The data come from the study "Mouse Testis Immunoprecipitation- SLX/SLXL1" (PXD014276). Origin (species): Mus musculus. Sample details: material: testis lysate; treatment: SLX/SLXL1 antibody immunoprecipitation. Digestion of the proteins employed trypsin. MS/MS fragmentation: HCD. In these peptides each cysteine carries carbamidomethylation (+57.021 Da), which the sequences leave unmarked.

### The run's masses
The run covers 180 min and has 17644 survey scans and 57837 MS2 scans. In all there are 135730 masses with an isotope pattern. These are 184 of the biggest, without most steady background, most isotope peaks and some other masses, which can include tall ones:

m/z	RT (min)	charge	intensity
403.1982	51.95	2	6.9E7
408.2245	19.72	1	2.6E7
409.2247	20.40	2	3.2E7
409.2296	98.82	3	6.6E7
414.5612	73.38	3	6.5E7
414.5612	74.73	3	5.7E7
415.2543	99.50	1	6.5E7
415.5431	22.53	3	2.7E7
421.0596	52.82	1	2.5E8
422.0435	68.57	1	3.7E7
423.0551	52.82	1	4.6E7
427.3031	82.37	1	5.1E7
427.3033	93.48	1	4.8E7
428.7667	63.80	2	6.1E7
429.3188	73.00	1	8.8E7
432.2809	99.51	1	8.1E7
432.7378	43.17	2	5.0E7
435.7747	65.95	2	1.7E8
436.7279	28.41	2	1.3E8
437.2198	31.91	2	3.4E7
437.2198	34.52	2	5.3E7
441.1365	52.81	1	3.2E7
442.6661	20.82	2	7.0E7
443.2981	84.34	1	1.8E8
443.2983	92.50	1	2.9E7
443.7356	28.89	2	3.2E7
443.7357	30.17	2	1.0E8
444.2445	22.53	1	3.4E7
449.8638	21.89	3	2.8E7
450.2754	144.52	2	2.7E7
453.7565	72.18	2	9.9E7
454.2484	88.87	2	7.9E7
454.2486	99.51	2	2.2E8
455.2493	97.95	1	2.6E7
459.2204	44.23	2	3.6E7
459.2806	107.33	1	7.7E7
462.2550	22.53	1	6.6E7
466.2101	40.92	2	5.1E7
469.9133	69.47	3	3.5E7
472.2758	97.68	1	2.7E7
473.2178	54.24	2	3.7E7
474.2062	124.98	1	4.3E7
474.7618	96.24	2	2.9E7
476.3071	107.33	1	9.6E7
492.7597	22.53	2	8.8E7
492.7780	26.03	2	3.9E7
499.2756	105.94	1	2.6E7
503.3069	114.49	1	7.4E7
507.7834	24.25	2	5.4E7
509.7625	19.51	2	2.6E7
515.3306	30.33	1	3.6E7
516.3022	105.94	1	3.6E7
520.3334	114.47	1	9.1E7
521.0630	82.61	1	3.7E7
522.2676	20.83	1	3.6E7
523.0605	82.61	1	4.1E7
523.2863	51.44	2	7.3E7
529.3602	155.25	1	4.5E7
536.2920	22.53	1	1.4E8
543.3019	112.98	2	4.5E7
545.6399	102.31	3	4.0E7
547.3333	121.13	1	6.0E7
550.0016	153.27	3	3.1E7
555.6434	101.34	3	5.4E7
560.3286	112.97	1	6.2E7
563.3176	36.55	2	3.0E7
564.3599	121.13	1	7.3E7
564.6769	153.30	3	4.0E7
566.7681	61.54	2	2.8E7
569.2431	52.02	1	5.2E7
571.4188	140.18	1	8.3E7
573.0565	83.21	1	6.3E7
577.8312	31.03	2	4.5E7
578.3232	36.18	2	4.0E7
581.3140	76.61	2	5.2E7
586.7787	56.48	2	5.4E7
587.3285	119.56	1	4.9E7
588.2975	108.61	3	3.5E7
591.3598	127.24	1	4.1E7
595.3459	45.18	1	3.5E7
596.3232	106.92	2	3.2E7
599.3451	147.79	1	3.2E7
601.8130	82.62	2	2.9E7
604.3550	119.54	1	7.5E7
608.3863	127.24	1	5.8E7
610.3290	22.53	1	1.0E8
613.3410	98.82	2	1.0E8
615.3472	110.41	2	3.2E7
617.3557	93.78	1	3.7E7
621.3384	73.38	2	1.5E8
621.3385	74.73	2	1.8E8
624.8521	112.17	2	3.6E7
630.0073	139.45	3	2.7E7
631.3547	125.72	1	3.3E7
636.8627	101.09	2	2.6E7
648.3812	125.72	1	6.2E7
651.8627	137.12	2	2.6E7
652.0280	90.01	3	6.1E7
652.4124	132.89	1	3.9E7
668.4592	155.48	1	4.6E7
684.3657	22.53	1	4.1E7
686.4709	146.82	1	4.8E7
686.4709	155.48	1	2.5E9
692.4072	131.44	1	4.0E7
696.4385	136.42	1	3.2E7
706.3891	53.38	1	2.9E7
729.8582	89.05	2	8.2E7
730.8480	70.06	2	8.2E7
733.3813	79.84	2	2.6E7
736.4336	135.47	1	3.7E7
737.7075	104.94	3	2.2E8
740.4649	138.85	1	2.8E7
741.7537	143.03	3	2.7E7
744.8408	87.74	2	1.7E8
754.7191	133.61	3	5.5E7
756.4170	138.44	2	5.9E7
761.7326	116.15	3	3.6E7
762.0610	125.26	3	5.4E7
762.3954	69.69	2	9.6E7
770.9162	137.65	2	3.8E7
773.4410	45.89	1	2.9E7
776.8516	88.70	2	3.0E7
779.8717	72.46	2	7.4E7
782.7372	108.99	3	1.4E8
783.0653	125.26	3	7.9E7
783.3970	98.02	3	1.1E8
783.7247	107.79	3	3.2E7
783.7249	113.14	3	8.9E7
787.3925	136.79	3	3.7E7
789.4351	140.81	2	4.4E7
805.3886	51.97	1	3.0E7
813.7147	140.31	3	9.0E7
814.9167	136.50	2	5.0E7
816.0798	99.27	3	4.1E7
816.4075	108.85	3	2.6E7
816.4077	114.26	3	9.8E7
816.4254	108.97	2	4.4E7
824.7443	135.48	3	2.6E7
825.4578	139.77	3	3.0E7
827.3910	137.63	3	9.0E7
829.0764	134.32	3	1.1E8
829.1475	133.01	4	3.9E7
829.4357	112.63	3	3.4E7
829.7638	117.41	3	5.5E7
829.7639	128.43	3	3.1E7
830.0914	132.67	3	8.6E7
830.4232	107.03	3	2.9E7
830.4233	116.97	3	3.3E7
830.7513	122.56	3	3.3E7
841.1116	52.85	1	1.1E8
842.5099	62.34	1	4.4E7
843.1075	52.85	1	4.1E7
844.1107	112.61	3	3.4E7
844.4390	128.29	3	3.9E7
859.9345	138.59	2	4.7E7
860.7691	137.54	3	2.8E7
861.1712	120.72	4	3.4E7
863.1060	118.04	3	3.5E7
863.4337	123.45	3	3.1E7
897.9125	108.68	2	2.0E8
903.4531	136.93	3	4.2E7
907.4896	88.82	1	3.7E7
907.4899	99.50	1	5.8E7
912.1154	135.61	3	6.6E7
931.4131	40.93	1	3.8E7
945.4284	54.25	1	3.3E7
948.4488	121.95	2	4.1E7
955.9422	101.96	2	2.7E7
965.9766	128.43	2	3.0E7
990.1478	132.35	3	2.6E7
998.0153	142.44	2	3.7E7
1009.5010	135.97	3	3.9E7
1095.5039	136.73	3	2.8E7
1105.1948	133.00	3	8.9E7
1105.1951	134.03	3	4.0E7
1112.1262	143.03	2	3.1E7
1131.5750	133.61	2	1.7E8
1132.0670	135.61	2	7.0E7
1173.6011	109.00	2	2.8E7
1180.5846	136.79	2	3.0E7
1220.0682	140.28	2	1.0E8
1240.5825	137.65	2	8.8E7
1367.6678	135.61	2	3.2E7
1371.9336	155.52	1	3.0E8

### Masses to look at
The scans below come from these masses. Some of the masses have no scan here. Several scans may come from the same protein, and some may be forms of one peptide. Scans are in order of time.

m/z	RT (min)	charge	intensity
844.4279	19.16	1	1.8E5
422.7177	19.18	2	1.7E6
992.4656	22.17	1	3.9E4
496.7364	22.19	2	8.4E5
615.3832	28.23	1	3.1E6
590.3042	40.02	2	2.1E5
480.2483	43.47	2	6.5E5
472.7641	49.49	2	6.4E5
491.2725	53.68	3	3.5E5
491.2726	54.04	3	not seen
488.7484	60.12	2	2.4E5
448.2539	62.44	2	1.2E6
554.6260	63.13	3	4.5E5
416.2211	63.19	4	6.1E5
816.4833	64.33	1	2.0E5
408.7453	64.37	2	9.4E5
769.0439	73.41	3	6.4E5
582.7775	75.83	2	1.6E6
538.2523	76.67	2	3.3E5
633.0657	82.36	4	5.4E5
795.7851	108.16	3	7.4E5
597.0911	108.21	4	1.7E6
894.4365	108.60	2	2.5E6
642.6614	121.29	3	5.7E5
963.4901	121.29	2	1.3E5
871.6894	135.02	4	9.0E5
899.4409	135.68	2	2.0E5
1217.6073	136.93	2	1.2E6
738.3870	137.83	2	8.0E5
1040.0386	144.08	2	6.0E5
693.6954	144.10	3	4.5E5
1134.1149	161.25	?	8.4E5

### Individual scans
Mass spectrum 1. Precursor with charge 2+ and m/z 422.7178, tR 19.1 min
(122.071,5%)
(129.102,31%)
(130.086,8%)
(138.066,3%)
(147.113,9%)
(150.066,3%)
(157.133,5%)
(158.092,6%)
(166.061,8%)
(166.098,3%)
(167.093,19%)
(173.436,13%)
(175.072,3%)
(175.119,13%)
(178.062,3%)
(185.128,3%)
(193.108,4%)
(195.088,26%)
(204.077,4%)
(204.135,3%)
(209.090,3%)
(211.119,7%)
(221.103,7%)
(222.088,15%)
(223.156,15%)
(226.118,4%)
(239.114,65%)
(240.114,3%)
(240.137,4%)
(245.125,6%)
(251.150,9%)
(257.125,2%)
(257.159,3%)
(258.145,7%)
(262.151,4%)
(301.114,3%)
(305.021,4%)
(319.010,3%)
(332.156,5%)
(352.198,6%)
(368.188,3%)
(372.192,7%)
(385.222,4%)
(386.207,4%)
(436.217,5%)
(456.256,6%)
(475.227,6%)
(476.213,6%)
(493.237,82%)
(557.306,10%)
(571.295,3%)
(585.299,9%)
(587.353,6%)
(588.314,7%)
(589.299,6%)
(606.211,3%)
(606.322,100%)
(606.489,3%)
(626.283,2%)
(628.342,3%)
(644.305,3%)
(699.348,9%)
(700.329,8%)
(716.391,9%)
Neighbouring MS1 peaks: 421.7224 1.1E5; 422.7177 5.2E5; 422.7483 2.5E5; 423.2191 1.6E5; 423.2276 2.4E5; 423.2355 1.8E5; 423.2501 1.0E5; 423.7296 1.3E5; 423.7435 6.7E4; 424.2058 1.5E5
Ranked matches:
1) THIGSSSR	0.99
Annotated peaks:
175.12,y1
262.15,y2
436.22,y4
493.24,y5
606.32,y6
372.19,y7^2+
239.11,b2
352.20,b3
158.09,y1-NH3
245.13,y2-NH3
332.16,y3-NH3
475.23,y5-H2O
476.21,y5-NH3
588.31,y6-H2O
589.30,y6-NH3
221.10,b2-H2O
211.12,a2
175.07,int. SS
223.16,int. HI-CO
251.15,int. HI
258.15,int. IGS

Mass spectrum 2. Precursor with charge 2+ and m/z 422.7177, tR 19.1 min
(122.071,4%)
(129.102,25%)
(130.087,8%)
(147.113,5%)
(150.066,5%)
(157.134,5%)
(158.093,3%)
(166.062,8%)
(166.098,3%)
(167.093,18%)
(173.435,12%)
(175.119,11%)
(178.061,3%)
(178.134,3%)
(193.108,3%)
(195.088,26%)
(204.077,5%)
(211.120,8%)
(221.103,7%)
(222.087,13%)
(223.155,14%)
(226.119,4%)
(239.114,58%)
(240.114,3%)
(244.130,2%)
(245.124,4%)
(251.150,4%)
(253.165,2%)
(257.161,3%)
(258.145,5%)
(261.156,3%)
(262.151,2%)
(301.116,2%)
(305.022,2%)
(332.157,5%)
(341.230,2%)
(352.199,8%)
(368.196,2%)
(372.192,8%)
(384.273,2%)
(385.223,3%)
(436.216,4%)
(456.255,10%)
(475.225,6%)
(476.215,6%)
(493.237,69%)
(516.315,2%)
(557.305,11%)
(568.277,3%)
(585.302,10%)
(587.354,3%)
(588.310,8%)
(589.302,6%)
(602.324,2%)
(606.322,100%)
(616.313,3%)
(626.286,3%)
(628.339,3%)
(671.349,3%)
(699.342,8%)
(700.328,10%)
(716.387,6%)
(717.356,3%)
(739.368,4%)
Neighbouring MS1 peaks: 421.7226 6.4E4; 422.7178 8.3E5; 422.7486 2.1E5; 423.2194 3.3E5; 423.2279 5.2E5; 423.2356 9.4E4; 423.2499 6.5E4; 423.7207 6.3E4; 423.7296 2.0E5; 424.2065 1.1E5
The same precursor as scan 1 and at about the same time. Shared peaks include that scan's b2, b3, y1, y2, y4, y5, y6 and y7^2+.
Ranked matches:
1) THIGSSSR	0.99
Annotated peaks:
175.12,y1
262.15,y2
436.22,y4
493.24,y5
606.32,y6
372.19,y7^2+
239.11,b2
352.20,b3
158.09,y1-NH3
245.12,y2-NH3
332.16,y3-NH3
475.23,y5-H2O
476.22,y5-NH3
588.31,y6-H2O
221.10,b2-H2O
211.12,a2
223.16,int. HI-CO
251.15,int. HI
258.15,int. IGS
Looks chimeric with: ALRDENK/2 at m/z 423.23, with y1 147.11, y2 261.16, b3 341.23, b4 456.26, b5 585.30, b6 699.34

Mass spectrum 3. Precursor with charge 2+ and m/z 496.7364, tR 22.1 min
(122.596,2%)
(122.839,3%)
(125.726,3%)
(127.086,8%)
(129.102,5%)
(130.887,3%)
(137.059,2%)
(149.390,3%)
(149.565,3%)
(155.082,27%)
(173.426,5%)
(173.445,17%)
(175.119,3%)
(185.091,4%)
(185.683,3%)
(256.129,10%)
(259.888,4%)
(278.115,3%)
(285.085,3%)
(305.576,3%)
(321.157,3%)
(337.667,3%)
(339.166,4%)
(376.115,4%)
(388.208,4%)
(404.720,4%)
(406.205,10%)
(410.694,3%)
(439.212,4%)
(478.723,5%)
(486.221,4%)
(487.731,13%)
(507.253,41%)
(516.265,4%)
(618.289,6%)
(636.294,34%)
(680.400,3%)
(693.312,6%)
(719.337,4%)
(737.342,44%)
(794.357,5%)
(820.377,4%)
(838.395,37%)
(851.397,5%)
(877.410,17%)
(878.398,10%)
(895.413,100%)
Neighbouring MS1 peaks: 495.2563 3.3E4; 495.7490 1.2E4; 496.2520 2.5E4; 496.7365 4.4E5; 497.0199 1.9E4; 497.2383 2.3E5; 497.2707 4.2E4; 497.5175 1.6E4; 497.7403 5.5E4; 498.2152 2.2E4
Ranked matches:
1) PGTTETSSGR	0.99
Annotated peaks:
175.12,y1
406.21,y4
507.25,y5
636.29,y6
737.34,y7
838.40,y8
895.41,y9
155.08,b2
256.13,b3
486.22,b5
618.29,y6-H2O
719.34,y7-H2O
820.38,y8-H2O
410.69,y8-H2O^2+
877.41,y9-H2O
339.17,b4-H2O
127.09,a2
487.73,prec-H2O^2+

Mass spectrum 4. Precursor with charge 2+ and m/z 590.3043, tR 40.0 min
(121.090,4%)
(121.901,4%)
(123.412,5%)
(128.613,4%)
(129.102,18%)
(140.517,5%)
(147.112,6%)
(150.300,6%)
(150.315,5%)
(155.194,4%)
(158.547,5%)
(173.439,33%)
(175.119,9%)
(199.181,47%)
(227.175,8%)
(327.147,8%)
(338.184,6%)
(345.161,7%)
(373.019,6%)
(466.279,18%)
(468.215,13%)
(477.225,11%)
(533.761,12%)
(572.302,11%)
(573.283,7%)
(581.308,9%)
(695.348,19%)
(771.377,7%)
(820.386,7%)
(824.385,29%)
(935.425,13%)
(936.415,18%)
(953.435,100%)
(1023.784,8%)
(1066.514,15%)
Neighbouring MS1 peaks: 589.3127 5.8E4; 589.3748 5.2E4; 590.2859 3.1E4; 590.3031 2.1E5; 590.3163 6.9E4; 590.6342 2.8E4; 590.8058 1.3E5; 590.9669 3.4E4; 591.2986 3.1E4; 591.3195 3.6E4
Ranked matches:
1) LIEENDKYR	0.99
Annotated peaks:
175.12,y1
338.18,y2
466.28,y3
581.31,y4
695.35,y5
824.39,y6
953.44,y7
477.23,y7^2+
1066.51,y8
533.76,y8^2+
227.18,b2
935.43,y7-H2O
936.42,y7-NH3
468.22,y7-H2O^2+
199.18,a2

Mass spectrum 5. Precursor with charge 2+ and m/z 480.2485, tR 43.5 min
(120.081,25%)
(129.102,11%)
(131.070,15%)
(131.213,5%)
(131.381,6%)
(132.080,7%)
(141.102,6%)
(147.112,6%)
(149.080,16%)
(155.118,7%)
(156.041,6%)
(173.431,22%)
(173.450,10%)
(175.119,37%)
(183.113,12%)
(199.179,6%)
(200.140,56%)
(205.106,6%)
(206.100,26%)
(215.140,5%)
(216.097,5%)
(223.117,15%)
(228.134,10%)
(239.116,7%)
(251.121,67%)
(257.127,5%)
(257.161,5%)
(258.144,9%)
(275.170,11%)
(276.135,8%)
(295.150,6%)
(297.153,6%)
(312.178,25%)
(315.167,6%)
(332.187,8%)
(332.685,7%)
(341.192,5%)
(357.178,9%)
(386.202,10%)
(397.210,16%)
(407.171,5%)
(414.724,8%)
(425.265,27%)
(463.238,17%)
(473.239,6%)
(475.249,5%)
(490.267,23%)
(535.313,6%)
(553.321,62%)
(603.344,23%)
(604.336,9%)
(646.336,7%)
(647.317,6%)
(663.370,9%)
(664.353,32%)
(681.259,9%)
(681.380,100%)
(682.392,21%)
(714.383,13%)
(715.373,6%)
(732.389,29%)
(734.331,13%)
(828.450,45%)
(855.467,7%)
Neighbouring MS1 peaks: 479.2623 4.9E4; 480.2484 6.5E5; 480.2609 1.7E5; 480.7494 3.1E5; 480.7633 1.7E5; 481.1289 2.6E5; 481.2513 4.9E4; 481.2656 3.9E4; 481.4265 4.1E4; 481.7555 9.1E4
Ranked matches:
1) MFQQIHR	0.99
Annotated peaks:
175.12,y1
312.18,y2
425.27,y3
553.32,y4
681.38,y5
341.19,y5^2+
828.45,y6
414.72,y6^2+
407.17,b3
295.15,y2-NH3
535.31,y4-H2O
664.35,y5-NH3
332.69,y5-NH3^2+
251.12,a2
257.13,int. QQ
276.14,int. FQ
120.08,immonium F

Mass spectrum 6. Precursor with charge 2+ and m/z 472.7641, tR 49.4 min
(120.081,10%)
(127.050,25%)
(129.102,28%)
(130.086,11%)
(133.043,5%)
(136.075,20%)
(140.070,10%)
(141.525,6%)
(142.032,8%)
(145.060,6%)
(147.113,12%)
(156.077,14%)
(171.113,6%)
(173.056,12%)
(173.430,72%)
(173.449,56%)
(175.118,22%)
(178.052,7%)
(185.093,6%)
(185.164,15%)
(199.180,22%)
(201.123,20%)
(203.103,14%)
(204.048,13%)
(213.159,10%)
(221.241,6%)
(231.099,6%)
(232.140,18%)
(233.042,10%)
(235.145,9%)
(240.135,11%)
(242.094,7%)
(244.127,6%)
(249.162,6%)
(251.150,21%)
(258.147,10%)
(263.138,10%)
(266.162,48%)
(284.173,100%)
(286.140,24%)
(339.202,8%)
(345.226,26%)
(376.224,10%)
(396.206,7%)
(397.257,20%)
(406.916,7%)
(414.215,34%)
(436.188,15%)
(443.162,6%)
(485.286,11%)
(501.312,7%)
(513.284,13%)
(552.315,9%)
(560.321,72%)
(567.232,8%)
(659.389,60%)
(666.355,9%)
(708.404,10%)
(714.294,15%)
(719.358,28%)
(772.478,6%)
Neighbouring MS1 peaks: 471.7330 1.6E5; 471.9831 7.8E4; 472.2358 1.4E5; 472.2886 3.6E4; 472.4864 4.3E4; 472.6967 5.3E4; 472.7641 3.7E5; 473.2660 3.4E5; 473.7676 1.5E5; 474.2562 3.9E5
Ranked matches:
1) GDIVYIHK	0.99
Annotated peaks:
147.11,y1
284.17,y2
397.26,y3
560.32,y4
659.39,y5
772.48,y6
173.06,b2
286.14,b3
129.10,y1-H2O
130.09,y1-NH3
266.16,y2-H2O
145.06,a2
258.15,a3
376.22,int. IVY
414.22,int. YIH
513.28,int. VYIH
136.08,immonium Y

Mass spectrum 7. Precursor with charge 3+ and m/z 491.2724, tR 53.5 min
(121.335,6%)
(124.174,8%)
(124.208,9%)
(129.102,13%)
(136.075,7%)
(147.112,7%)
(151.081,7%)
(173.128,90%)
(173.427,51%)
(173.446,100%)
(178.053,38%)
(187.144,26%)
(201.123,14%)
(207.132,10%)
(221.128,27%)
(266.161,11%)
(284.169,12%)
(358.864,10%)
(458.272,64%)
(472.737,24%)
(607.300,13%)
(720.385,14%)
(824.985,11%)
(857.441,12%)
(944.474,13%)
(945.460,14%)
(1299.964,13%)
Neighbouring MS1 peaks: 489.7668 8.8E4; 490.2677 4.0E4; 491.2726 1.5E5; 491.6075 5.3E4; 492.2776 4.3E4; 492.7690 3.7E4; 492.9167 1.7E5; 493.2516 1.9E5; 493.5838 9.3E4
Ranked matches:
1) SLTLISHLEGHHK	0.99
Annotated peaks:
147.11,y1
284.17,y2
607.30,y5
720.39,y6
857.44,y7
944.47,y8
472.74,y8^2+
201.12,b2
129.10,y1-H2O
266.16,y2-H2O
173.13,a2

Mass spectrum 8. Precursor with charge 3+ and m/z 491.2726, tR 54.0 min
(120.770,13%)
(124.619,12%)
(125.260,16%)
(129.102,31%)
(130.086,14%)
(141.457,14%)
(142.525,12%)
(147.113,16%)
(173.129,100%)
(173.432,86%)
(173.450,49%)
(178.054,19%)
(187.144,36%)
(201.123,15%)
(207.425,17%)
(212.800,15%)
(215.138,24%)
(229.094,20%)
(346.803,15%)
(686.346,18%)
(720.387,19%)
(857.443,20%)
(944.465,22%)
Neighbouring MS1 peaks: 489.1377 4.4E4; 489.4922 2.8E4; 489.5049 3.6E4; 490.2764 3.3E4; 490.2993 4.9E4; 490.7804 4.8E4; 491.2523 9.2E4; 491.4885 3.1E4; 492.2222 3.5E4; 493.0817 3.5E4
The same precursor as scan 7. The peaks in common include scan 7's b2, y1, y6, y7 and y8.
Ranked matches:
1) SLTLISHLEGHHK	0.90
Annotated peaks:
147.11,y1
720.39,y6
857.44,y7
944.47,y8
201.12,b2
129.10,y1-H2O
130.09,y1-NH3
173.13,a2

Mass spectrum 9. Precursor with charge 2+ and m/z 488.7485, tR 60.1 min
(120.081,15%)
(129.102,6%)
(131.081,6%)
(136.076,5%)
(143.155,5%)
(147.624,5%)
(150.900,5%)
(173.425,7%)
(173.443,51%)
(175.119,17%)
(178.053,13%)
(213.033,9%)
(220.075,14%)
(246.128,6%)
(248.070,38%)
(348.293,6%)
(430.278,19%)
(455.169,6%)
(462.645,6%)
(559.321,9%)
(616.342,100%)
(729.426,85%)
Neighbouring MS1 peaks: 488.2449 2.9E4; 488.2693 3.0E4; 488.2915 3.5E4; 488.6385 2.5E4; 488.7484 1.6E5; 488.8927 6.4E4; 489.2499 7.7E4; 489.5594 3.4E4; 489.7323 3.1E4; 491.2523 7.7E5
Ranked matches:
1) SCIGEALAR	0.99
Annotated peaks:
175.12,y1
430.28,y4
559.32,y5
616.34,y6
729.43,y7
248.07,b2
220.08,a2

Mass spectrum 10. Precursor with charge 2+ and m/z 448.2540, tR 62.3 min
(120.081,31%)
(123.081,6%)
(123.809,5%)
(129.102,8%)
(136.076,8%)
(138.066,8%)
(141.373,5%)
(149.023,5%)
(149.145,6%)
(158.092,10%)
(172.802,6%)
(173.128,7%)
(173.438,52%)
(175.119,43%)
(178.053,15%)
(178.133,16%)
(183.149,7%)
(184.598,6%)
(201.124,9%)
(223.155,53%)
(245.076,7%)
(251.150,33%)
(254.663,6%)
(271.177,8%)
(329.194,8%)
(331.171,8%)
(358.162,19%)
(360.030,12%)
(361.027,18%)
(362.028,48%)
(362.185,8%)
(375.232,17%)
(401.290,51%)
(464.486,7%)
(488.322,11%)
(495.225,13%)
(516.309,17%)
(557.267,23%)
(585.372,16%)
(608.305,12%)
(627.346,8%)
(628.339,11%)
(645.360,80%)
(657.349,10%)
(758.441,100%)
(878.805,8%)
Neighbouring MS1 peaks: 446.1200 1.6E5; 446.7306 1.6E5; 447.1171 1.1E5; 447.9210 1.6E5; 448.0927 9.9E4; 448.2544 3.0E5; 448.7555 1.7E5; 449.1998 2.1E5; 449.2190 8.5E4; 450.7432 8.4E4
Ranked matches:
1) HLEDLIR	0.99
Annotated peaks:
175.12,y1
401.29,y3
516.31,y4
645.36,y5
758.44,y6
251.15,b2
495.23,b4
608.31,b5
158.09,y1-NH3
271.18,y2-NH3
627.35,y5-H2O
628.34,y5-NH3
362.19,b3-H2O
223.16,a2
245.08,int. ED
358.16,int. LED

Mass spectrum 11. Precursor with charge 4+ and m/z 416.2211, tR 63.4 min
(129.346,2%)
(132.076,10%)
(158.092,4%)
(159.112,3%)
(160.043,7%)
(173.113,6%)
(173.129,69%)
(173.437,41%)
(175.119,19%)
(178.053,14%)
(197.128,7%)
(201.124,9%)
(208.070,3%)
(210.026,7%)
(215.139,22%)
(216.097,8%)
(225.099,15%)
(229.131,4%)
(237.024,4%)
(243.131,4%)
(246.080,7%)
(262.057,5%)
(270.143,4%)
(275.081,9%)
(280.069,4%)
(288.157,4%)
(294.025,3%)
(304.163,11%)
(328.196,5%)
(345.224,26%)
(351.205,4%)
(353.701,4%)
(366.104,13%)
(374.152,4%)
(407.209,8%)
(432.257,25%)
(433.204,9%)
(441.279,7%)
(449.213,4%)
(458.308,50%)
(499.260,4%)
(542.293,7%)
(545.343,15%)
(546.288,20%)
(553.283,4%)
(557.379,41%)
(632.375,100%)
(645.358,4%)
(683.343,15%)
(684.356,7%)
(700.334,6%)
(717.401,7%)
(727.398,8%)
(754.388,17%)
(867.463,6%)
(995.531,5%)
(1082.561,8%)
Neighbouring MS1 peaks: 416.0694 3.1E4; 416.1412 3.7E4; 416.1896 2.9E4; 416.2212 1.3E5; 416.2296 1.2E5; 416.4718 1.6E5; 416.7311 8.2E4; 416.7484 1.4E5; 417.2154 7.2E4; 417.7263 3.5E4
Ranked matches:
1) LEISHSQIAHLEER	0.99
Annotated peaks:
175.12,y1
304.16,y2
433.20,y3
546.29,y4
683.34,y5
754.39,y6
867.46,y7
995.53,y8
1082.56,y9
407.21,y10^3+
243.13,b2
158.09,y1-NH3
215.14,a2

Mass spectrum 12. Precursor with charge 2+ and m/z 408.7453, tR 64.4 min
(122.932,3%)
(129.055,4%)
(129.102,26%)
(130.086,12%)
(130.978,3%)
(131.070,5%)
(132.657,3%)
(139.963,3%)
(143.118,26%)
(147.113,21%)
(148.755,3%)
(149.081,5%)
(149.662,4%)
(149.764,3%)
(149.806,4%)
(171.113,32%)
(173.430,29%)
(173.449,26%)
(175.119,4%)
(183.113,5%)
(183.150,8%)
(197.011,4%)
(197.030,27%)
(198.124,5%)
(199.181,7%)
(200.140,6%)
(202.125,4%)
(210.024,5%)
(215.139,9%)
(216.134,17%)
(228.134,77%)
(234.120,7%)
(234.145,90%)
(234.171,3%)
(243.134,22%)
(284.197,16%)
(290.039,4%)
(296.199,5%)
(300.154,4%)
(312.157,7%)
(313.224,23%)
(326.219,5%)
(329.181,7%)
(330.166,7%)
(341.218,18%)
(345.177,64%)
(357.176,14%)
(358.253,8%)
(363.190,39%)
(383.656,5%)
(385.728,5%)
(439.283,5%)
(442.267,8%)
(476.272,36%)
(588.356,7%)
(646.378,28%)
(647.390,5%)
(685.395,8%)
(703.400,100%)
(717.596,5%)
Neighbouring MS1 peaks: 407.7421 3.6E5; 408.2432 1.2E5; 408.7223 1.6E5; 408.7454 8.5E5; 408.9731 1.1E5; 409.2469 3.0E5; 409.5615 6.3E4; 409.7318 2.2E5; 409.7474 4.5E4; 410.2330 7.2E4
Ranked matches:
1) LGGLLESK	0.99
Annotated peaks:
147.11,y1
234.15,y2
363.19,y3
476.27,y4
646.38,y6
703.40,y7
171.11,b2
228.13,b3
341.22,b4
129.10,y1-H2O
130.09,y1-NH3
216.13,y2-H2O
345.18,y3-H2O
685.40,y7-H2O
143.12,a2
200.14,a3
313.22,a4
215.14,int. LE-CO
243.13,int. LE
284.20,int. GLL
312.16,int. LES-H2O
330.17,int. LES

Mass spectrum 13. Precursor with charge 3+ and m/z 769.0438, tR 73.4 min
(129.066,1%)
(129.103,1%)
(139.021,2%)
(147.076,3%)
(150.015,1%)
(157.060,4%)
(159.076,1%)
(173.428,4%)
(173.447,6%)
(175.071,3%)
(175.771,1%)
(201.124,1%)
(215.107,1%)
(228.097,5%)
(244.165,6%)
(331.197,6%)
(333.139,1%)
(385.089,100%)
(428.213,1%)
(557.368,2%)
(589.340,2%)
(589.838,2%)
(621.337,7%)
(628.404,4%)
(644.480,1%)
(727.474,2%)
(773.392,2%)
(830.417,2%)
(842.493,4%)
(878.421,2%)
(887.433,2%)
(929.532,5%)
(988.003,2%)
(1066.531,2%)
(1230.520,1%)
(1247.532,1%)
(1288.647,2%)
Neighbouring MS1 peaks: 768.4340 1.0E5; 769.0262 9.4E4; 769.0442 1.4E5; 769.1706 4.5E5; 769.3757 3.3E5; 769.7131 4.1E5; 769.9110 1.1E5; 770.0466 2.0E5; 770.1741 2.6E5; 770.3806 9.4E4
Ranked matches:
1) SSASSLNNKEDNESDVALLSPK	0.90
Annotated peaks:
244.17,y2
331.20,y3
557.37,y5
628.40,y6
727.47,y7
842.49,y8
929.53,y9
175.07,b2
333.14,b4
1247.53,b12
129.10,y1-H2O
878.42,y16-NH3^2+
157.06,b2-H2O
228.10,b3-H2O
1230.52,b12-NH3
147.08,a2

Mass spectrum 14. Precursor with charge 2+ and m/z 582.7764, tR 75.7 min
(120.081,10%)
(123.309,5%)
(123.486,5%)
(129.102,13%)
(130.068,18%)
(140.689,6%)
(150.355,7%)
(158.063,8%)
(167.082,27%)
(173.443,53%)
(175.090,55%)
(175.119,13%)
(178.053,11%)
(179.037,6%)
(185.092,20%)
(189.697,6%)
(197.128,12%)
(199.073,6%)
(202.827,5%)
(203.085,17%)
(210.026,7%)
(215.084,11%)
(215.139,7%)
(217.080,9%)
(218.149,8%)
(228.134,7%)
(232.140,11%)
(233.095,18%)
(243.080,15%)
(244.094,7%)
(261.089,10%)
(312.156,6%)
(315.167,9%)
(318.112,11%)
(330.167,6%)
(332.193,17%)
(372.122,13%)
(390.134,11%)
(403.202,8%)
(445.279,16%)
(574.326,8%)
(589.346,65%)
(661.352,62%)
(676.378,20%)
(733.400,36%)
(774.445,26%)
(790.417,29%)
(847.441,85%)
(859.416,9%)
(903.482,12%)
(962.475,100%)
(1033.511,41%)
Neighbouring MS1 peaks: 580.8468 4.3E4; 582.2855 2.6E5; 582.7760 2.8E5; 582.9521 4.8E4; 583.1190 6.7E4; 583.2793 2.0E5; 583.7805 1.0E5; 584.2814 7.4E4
Ranked matches:
1) MADGGGSPFLGR	0.99
Annotated peaks:
175.12,y1
232.14,y2
589.35,y5
676.38,y6
733.40,y7
790.42,y8
847.44,y9
962.48,y10
1033.51,y11
203.09,b2
318.11,b3
175.09,a2
167.08,int. SP-H2O
185.09,int. SP
244.09,int. ADG
120.08,immonium F

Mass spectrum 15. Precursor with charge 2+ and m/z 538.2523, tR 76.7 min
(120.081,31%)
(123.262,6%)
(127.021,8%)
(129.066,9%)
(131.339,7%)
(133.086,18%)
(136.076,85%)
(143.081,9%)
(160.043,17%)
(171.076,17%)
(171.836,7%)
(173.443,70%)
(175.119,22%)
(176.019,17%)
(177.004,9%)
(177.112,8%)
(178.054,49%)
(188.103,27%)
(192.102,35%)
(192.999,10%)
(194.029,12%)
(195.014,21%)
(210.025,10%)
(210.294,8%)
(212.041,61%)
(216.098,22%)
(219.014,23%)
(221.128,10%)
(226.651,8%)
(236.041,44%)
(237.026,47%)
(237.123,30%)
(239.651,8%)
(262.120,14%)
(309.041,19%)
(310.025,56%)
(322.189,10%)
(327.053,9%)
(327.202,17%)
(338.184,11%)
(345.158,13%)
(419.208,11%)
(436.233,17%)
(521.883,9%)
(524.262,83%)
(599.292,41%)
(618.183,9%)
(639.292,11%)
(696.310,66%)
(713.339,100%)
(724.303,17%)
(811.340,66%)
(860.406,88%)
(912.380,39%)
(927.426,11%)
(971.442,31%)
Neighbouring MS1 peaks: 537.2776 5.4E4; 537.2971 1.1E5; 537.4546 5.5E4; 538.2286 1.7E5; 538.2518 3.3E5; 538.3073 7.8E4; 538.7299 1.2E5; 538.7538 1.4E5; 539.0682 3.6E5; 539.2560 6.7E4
Ranked matches:
1) NTFNYNFR	0.99
Annotated peaks:
175.12,y1
322.19,y2
436.23,y3
599.29,y4
713.34,y5
860.41,y6
216.10,b2
419.21,y3-NH3
696.31,y5-NH3
345.16,b3-H2O
188.10,a2
120.08,immonium F
136.08,immonium Y

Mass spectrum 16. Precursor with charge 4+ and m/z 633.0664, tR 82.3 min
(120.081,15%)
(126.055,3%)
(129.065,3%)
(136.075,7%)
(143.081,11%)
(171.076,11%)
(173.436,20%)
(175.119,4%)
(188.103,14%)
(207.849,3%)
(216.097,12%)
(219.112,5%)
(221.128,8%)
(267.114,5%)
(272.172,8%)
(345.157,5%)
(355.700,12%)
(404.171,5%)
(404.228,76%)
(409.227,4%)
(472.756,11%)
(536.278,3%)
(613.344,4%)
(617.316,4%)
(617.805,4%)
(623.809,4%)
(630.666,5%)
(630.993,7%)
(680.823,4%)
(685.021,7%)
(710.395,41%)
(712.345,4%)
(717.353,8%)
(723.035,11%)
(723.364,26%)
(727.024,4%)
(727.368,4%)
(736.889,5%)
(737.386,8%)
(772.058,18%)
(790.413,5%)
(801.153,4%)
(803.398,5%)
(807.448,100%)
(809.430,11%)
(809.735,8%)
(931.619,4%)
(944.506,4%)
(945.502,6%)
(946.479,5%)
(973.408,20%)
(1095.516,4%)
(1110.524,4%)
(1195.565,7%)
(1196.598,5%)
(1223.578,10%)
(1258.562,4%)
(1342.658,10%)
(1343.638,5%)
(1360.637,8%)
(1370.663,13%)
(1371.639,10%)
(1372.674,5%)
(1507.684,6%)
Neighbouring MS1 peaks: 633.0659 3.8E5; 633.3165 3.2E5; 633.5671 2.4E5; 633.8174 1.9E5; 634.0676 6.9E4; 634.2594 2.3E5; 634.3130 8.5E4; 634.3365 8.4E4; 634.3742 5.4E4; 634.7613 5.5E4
Ranked matches:
1) NTFNYNFRPSSSGLHPPNQVPR	0.99
Annotated peaks:
175.12,y1
272.17,y2
613.34,y5
710.40,y6
355.70,y6^2+
807.45,y7
404.23,y7^2+
944.51,y8
472.76,y8^2+
736.89,y14^2+
945.50,y17^2+
630.67,y17^3+
685.02,y18^3+
723.04,y19^3+
772.06,y20^3+
216.10,b2
790.41,y7-NH3
345.16,b3-H2O
1223.58,b10-H2O
188.10,a2
120.08,immonium F
136.08,immonium Y
723.36,y19^3+ M+1
737.39,y14^2+ M+1

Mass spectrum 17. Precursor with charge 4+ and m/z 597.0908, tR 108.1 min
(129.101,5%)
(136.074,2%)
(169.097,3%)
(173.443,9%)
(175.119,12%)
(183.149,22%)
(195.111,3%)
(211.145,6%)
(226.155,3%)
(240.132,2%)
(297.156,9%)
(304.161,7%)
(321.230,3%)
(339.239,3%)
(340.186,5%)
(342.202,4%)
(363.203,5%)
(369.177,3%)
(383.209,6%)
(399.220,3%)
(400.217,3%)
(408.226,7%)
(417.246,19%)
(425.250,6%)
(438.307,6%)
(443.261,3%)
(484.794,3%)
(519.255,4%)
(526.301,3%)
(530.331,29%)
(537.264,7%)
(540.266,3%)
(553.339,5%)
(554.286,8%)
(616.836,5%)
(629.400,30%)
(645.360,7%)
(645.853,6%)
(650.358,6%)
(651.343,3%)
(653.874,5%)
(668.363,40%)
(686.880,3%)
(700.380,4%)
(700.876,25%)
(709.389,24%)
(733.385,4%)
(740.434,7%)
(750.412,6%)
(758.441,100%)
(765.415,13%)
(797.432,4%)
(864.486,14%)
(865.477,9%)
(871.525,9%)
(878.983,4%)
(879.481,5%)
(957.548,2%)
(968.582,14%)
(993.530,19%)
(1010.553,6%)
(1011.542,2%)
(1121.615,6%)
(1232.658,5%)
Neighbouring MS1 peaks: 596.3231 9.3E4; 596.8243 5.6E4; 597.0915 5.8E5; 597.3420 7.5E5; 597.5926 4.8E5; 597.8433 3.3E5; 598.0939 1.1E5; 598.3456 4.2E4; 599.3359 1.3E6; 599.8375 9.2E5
Ranked matches:
1) KPLVDDPVEKPAQPIEVLLER	0.99
Annotated peaks:
175.12,y1
304.16,y2
417.25,y3
530.33,y4
629.40,y5
758.44,y6
871.53,y7
968.58,y8
484.79,y8^2+
226.16,b2
339.24,b3
438.31,b4
553.34,b5
668.36,b6
765.42,b7
383.21,b7^2+
864.49,b8
993.53,b9
1121.62,b10
645.36,b12^2+
709.39,b13^2+
878.98,b16^2+
400.22,y3-NH3
740.43,y6-H2O
321.23,b3-H2O
211.15,b4-NH3^2+
650.36,b6-H2O
651.34,b6-NH3
700.38,b13-H2O^2+
700.88,b13-NH3^2+
169.10,int. PA
297.16,int. PAQ
340.19,int. PIE
342.20,int. IEV
425.25,int. KPAQ
540.27,int. PLVDD
879.48,b16^2+ M+1

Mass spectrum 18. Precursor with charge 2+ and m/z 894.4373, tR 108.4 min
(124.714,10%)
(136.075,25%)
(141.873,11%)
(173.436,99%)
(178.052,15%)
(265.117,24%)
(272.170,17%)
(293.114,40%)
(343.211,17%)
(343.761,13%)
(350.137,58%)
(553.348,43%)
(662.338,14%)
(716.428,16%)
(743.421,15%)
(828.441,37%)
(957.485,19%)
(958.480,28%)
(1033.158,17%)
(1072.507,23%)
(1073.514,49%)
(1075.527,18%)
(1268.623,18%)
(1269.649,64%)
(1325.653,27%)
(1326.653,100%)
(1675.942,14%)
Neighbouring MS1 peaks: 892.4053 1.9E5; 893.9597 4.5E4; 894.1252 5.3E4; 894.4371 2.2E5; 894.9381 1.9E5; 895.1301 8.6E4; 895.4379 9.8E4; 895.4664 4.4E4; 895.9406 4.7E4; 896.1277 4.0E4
Ranked matches:
1) YEGIGPVDESGMPIAPR	0.99
Annotated peaks:
272.17,y2
343.21,y3
553.35,y5
828.44,y8
957.49,y9
1072.51,y10
1268.62,y12
1325.65,y13
293.11,b2
350.14,b3
265.12,a2
136.08,immonium Y

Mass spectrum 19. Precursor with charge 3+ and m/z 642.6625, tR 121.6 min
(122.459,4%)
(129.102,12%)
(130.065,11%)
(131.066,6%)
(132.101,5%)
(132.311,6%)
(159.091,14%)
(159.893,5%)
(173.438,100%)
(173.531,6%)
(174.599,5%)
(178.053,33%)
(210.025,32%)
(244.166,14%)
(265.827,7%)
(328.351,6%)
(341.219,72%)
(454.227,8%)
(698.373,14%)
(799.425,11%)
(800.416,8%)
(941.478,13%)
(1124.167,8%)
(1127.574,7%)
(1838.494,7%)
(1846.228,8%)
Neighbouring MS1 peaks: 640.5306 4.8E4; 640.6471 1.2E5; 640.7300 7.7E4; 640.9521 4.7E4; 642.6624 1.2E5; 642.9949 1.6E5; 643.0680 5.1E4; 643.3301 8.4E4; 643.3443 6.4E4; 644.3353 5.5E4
Ranked matches:
1) KMPDLQLDWTLEDPPK	0.90
Annotated peaks:
244.17,y2
341.22,y3
698.37,y6
799.43,y7
941.48,b8
129.10,y1-H2O
159.09,immonium W

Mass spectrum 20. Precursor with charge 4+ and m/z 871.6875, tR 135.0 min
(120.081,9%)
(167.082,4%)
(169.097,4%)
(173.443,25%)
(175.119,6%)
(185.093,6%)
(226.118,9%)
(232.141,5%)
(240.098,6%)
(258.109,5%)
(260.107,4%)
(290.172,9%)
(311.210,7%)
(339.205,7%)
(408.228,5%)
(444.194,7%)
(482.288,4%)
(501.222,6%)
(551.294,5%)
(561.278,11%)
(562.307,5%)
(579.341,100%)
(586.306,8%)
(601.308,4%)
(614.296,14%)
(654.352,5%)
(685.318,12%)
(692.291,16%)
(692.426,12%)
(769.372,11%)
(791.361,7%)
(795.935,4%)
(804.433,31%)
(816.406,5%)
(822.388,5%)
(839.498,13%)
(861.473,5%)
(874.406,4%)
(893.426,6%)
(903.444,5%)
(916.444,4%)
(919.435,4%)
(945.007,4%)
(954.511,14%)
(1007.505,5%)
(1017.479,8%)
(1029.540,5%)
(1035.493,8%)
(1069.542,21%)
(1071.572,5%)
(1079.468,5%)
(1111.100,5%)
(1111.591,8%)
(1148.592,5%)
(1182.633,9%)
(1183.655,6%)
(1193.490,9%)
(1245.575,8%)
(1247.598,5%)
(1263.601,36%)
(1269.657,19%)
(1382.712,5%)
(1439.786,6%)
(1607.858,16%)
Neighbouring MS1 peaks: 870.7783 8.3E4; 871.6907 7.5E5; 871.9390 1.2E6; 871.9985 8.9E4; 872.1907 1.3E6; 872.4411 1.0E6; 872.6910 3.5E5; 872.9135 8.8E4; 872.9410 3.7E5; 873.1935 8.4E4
Ranked matches:
1) EQLAHPASSNLDPSMQGLPAGLSLDDFIPGHLR	0.90
Annotated peaks:
175.12,y1
482.29,y4
579.34,y5
290.17,y5^2+
692.43,y6
839.50,y7
954.51,y8
1069.54,y9
1182.63,y10
1269.66,y11
1439.79,y13
1607.86,y15
804.43,y15^2+
258.11,b2
1035.49,b10
1148.59,b11
1263.60,b12
408.23,y3-NH3
562.31,y5-NH3
945.01,y18-NH3^2+
240.10,b2-H2O
561.28,b5-H2O
816.41,b8-H2O
903.44,b9-H2O
1017.48,b10-H2O
1245.58,b12-H2O
167.08,int. PS-H2O
169.10,int. PA
185.09,int. PS
226.12,int. PAG
260.11,int. MQ
339.21,int. GLPA
444.19,int. PSMQ
614.30,int. PSMQGL
120.08,immonium F

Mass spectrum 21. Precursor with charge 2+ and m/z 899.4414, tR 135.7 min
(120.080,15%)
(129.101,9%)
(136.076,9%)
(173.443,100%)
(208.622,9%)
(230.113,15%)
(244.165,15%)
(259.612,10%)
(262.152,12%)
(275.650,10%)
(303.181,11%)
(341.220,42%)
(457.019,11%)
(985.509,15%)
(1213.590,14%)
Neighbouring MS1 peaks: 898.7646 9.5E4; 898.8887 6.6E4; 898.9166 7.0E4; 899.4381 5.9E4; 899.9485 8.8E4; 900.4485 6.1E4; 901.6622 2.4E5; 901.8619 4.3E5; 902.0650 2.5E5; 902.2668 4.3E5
Ranked matches:
1) MPDLQLDWTLEDPPK	0.90
Annotated peaks:
244.17,y2
341.22,y3
985.51,y8
1213.59,b10
129.10,y1-H2O

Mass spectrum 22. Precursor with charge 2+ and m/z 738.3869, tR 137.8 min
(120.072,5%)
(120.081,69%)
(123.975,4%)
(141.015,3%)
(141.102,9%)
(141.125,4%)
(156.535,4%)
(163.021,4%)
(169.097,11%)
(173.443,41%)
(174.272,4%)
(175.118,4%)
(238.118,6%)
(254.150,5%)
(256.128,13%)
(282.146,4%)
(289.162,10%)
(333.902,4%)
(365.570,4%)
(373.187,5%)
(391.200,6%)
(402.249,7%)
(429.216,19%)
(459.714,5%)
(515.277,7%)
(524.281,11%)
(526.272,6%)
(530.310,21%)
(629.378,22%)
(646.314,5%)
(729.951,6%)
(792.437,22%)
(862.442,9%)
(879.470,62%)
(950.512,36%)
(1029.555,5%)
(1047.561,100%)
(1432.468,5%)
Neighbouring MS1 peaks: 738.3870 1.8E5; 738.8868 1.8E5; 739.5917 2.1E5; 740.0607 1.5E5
Ranked matches:
1) (pyro)-QGIFPASYVQINR	0.99
Annotated peaks:
175.12,y1
289.16,y2
402.25,y3
530.31,y4
629.38,y5
792.44,y6
879.47,y7
950.51,y8
1047.56,y9
524.28,y9^2+
282.15,b3
429.22,b4
526.27,b5
862.44,y7-NH3
1029.56,y9-H2O
515.28,y9-H2O^2+
254.15,a3
141.10,int. PA-CO
169.10,int. PA
238.12,int. PAS-H2O
256.13,int. PAS
391.20,int. YVQ
120.08,immonium F

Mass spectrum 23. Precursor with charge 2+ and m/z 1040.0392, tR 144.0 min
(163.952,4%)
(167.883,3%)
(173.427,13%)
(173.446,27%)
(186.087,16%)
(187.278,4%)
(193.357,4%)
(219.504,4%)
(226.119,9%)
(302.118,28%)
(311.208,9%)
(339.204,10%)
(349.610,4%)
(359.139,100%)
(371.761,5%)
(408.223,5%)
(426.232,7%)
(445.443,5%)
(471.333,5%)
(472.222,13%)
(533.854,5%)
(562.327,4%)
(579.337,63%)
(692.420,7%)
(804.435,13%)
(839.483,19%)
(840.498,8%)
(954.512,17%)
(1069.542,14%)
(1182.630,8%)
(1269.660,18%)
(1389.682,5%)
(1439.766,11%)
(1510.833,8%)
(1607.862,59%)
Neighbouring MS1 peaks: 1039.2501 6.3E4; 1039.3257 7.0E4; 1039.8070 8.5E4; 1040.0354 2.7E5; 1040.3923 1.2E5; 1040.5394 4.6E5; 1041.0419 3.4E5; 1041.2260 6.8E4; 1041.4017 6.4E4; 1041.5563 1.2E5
Relative to scan 20, the neutral mass is about 1404.66 Da lighter. Shared peaks include scan 20's y7, y8, y9, y10, y11, y13, y15 and y15^2+.
Ranked matches:
1) (ac)-MQGLPAGLSLDDFIPGHLR	0.99
Annotated peaks:
579.34,y5
692.42,y6
839.48,y7
954.51,y8
1069.54,y9
1182.63,y10
1269.66,y11
1439.77,y13
1607.86,y15
804.44,y15^2+
302.12,b2
359.14,b3
472.22,b4
186.09,int. QG
226.12,int. PAG
339.20,int. GLPA
426.23,int. PAGLS

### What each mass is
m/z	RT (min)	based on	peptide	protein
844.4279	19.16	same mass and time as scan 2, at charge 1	THIGSSSR	Sorbs3
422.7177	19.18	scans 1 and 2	THIGSSSR	Sorbs3
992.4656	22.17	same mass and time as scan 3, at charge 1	PGTTETSSGR	Sorbs3
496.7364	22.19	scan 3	PGTTETSSGR	Sorbs3
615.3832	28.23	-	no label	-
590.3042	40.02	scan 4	LIEENDKYR	Cage1
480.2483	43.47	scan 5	MFQQIHR	Sorbs3
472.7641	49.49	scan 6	GDIVYIHK	Sorbs3
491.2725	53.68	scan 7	SLTLISHLEGHHK	Cage1
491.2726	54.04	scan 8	SLTLISHLEGHHK	Cage1
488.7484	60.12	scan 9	SCIGEALAR	Cyp17a1 (or a close relative)
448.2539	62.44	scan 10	HLEDLIR	Cage1
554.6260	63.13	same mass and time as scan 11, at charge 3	LEISHSQIAHLEER	Cage1
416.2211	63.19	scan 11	LEISHSQIAHLEER	Cage1
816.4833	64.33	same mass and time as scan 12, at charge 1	LGGLLESK	Cage1
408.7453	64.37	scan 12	LGGLLESK	Cage1
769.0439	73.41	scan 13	SSASSLNNKEDNESDVALLSPK	Sorbs3
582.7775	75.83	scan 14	MADGGGSPFLGR	Sorbs3
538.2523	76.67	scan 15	NTFNYNFR	Sorbs3
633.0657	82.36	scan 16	NTFNYNFRPSSSGLHPPNQVPR	Sorbs3
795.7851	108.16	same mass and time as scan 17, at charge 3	KPLVDDPVEKPAQPIEVLLER	Sorbs3
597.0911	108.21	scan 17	KPLVDDPVEKPAQPIEVLLER	Sorbs3
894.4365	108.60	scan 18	YEGIGPVDESGMPIAPR	Sorbs3
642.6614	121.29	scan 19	KMPDLQLDWTLEDPPK	Sorbs3
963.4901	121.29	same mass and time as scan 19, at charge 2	KMPDLQLDWTLEDPPK	Sorbs3
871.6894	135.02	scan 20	EQLAHPASSNLDPSMQGLPAGLSLDDFIPGHLR	Sorbs3
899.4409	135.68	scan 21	MPDLQLDWTLEDPPK	Sorbs3
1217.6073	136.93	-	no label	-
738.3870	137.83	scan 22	(pyro)-QGIFPASYVQINR	Sorbs3
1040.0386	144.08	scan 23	(ac)-MQGLPAGLSLDDFIPGHLR	Sorbs3
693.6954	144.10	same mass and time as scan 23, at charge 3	(ac)-MQGLPAGLSLDDFIPGHLR	Sorbs3
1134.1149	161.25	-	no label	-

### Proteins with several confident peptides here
- Scans 1, 2, 3, 5, 6, 13, 14, 15, 16, 17, 18, 19, 20, 21, 22 and 23: 15 peptides of Vinexin (Sorbs3, Q9R1Z8). These scans cover residues 10-31, 40-80, 170-186, 199-221, 245-254, 265-286, 315-335, 406-417, 468-475 and 566-578 of its 733 residues.
- Scans 4, 7, 8, 10, 11 and 12: 5 peptides of Cancer-associated gene 1 protein homolog (Cage1, Q5IR70). These scans cover residues 744-751, 758-766, 790-803, 806-812 and 831-843 of its 849 residues.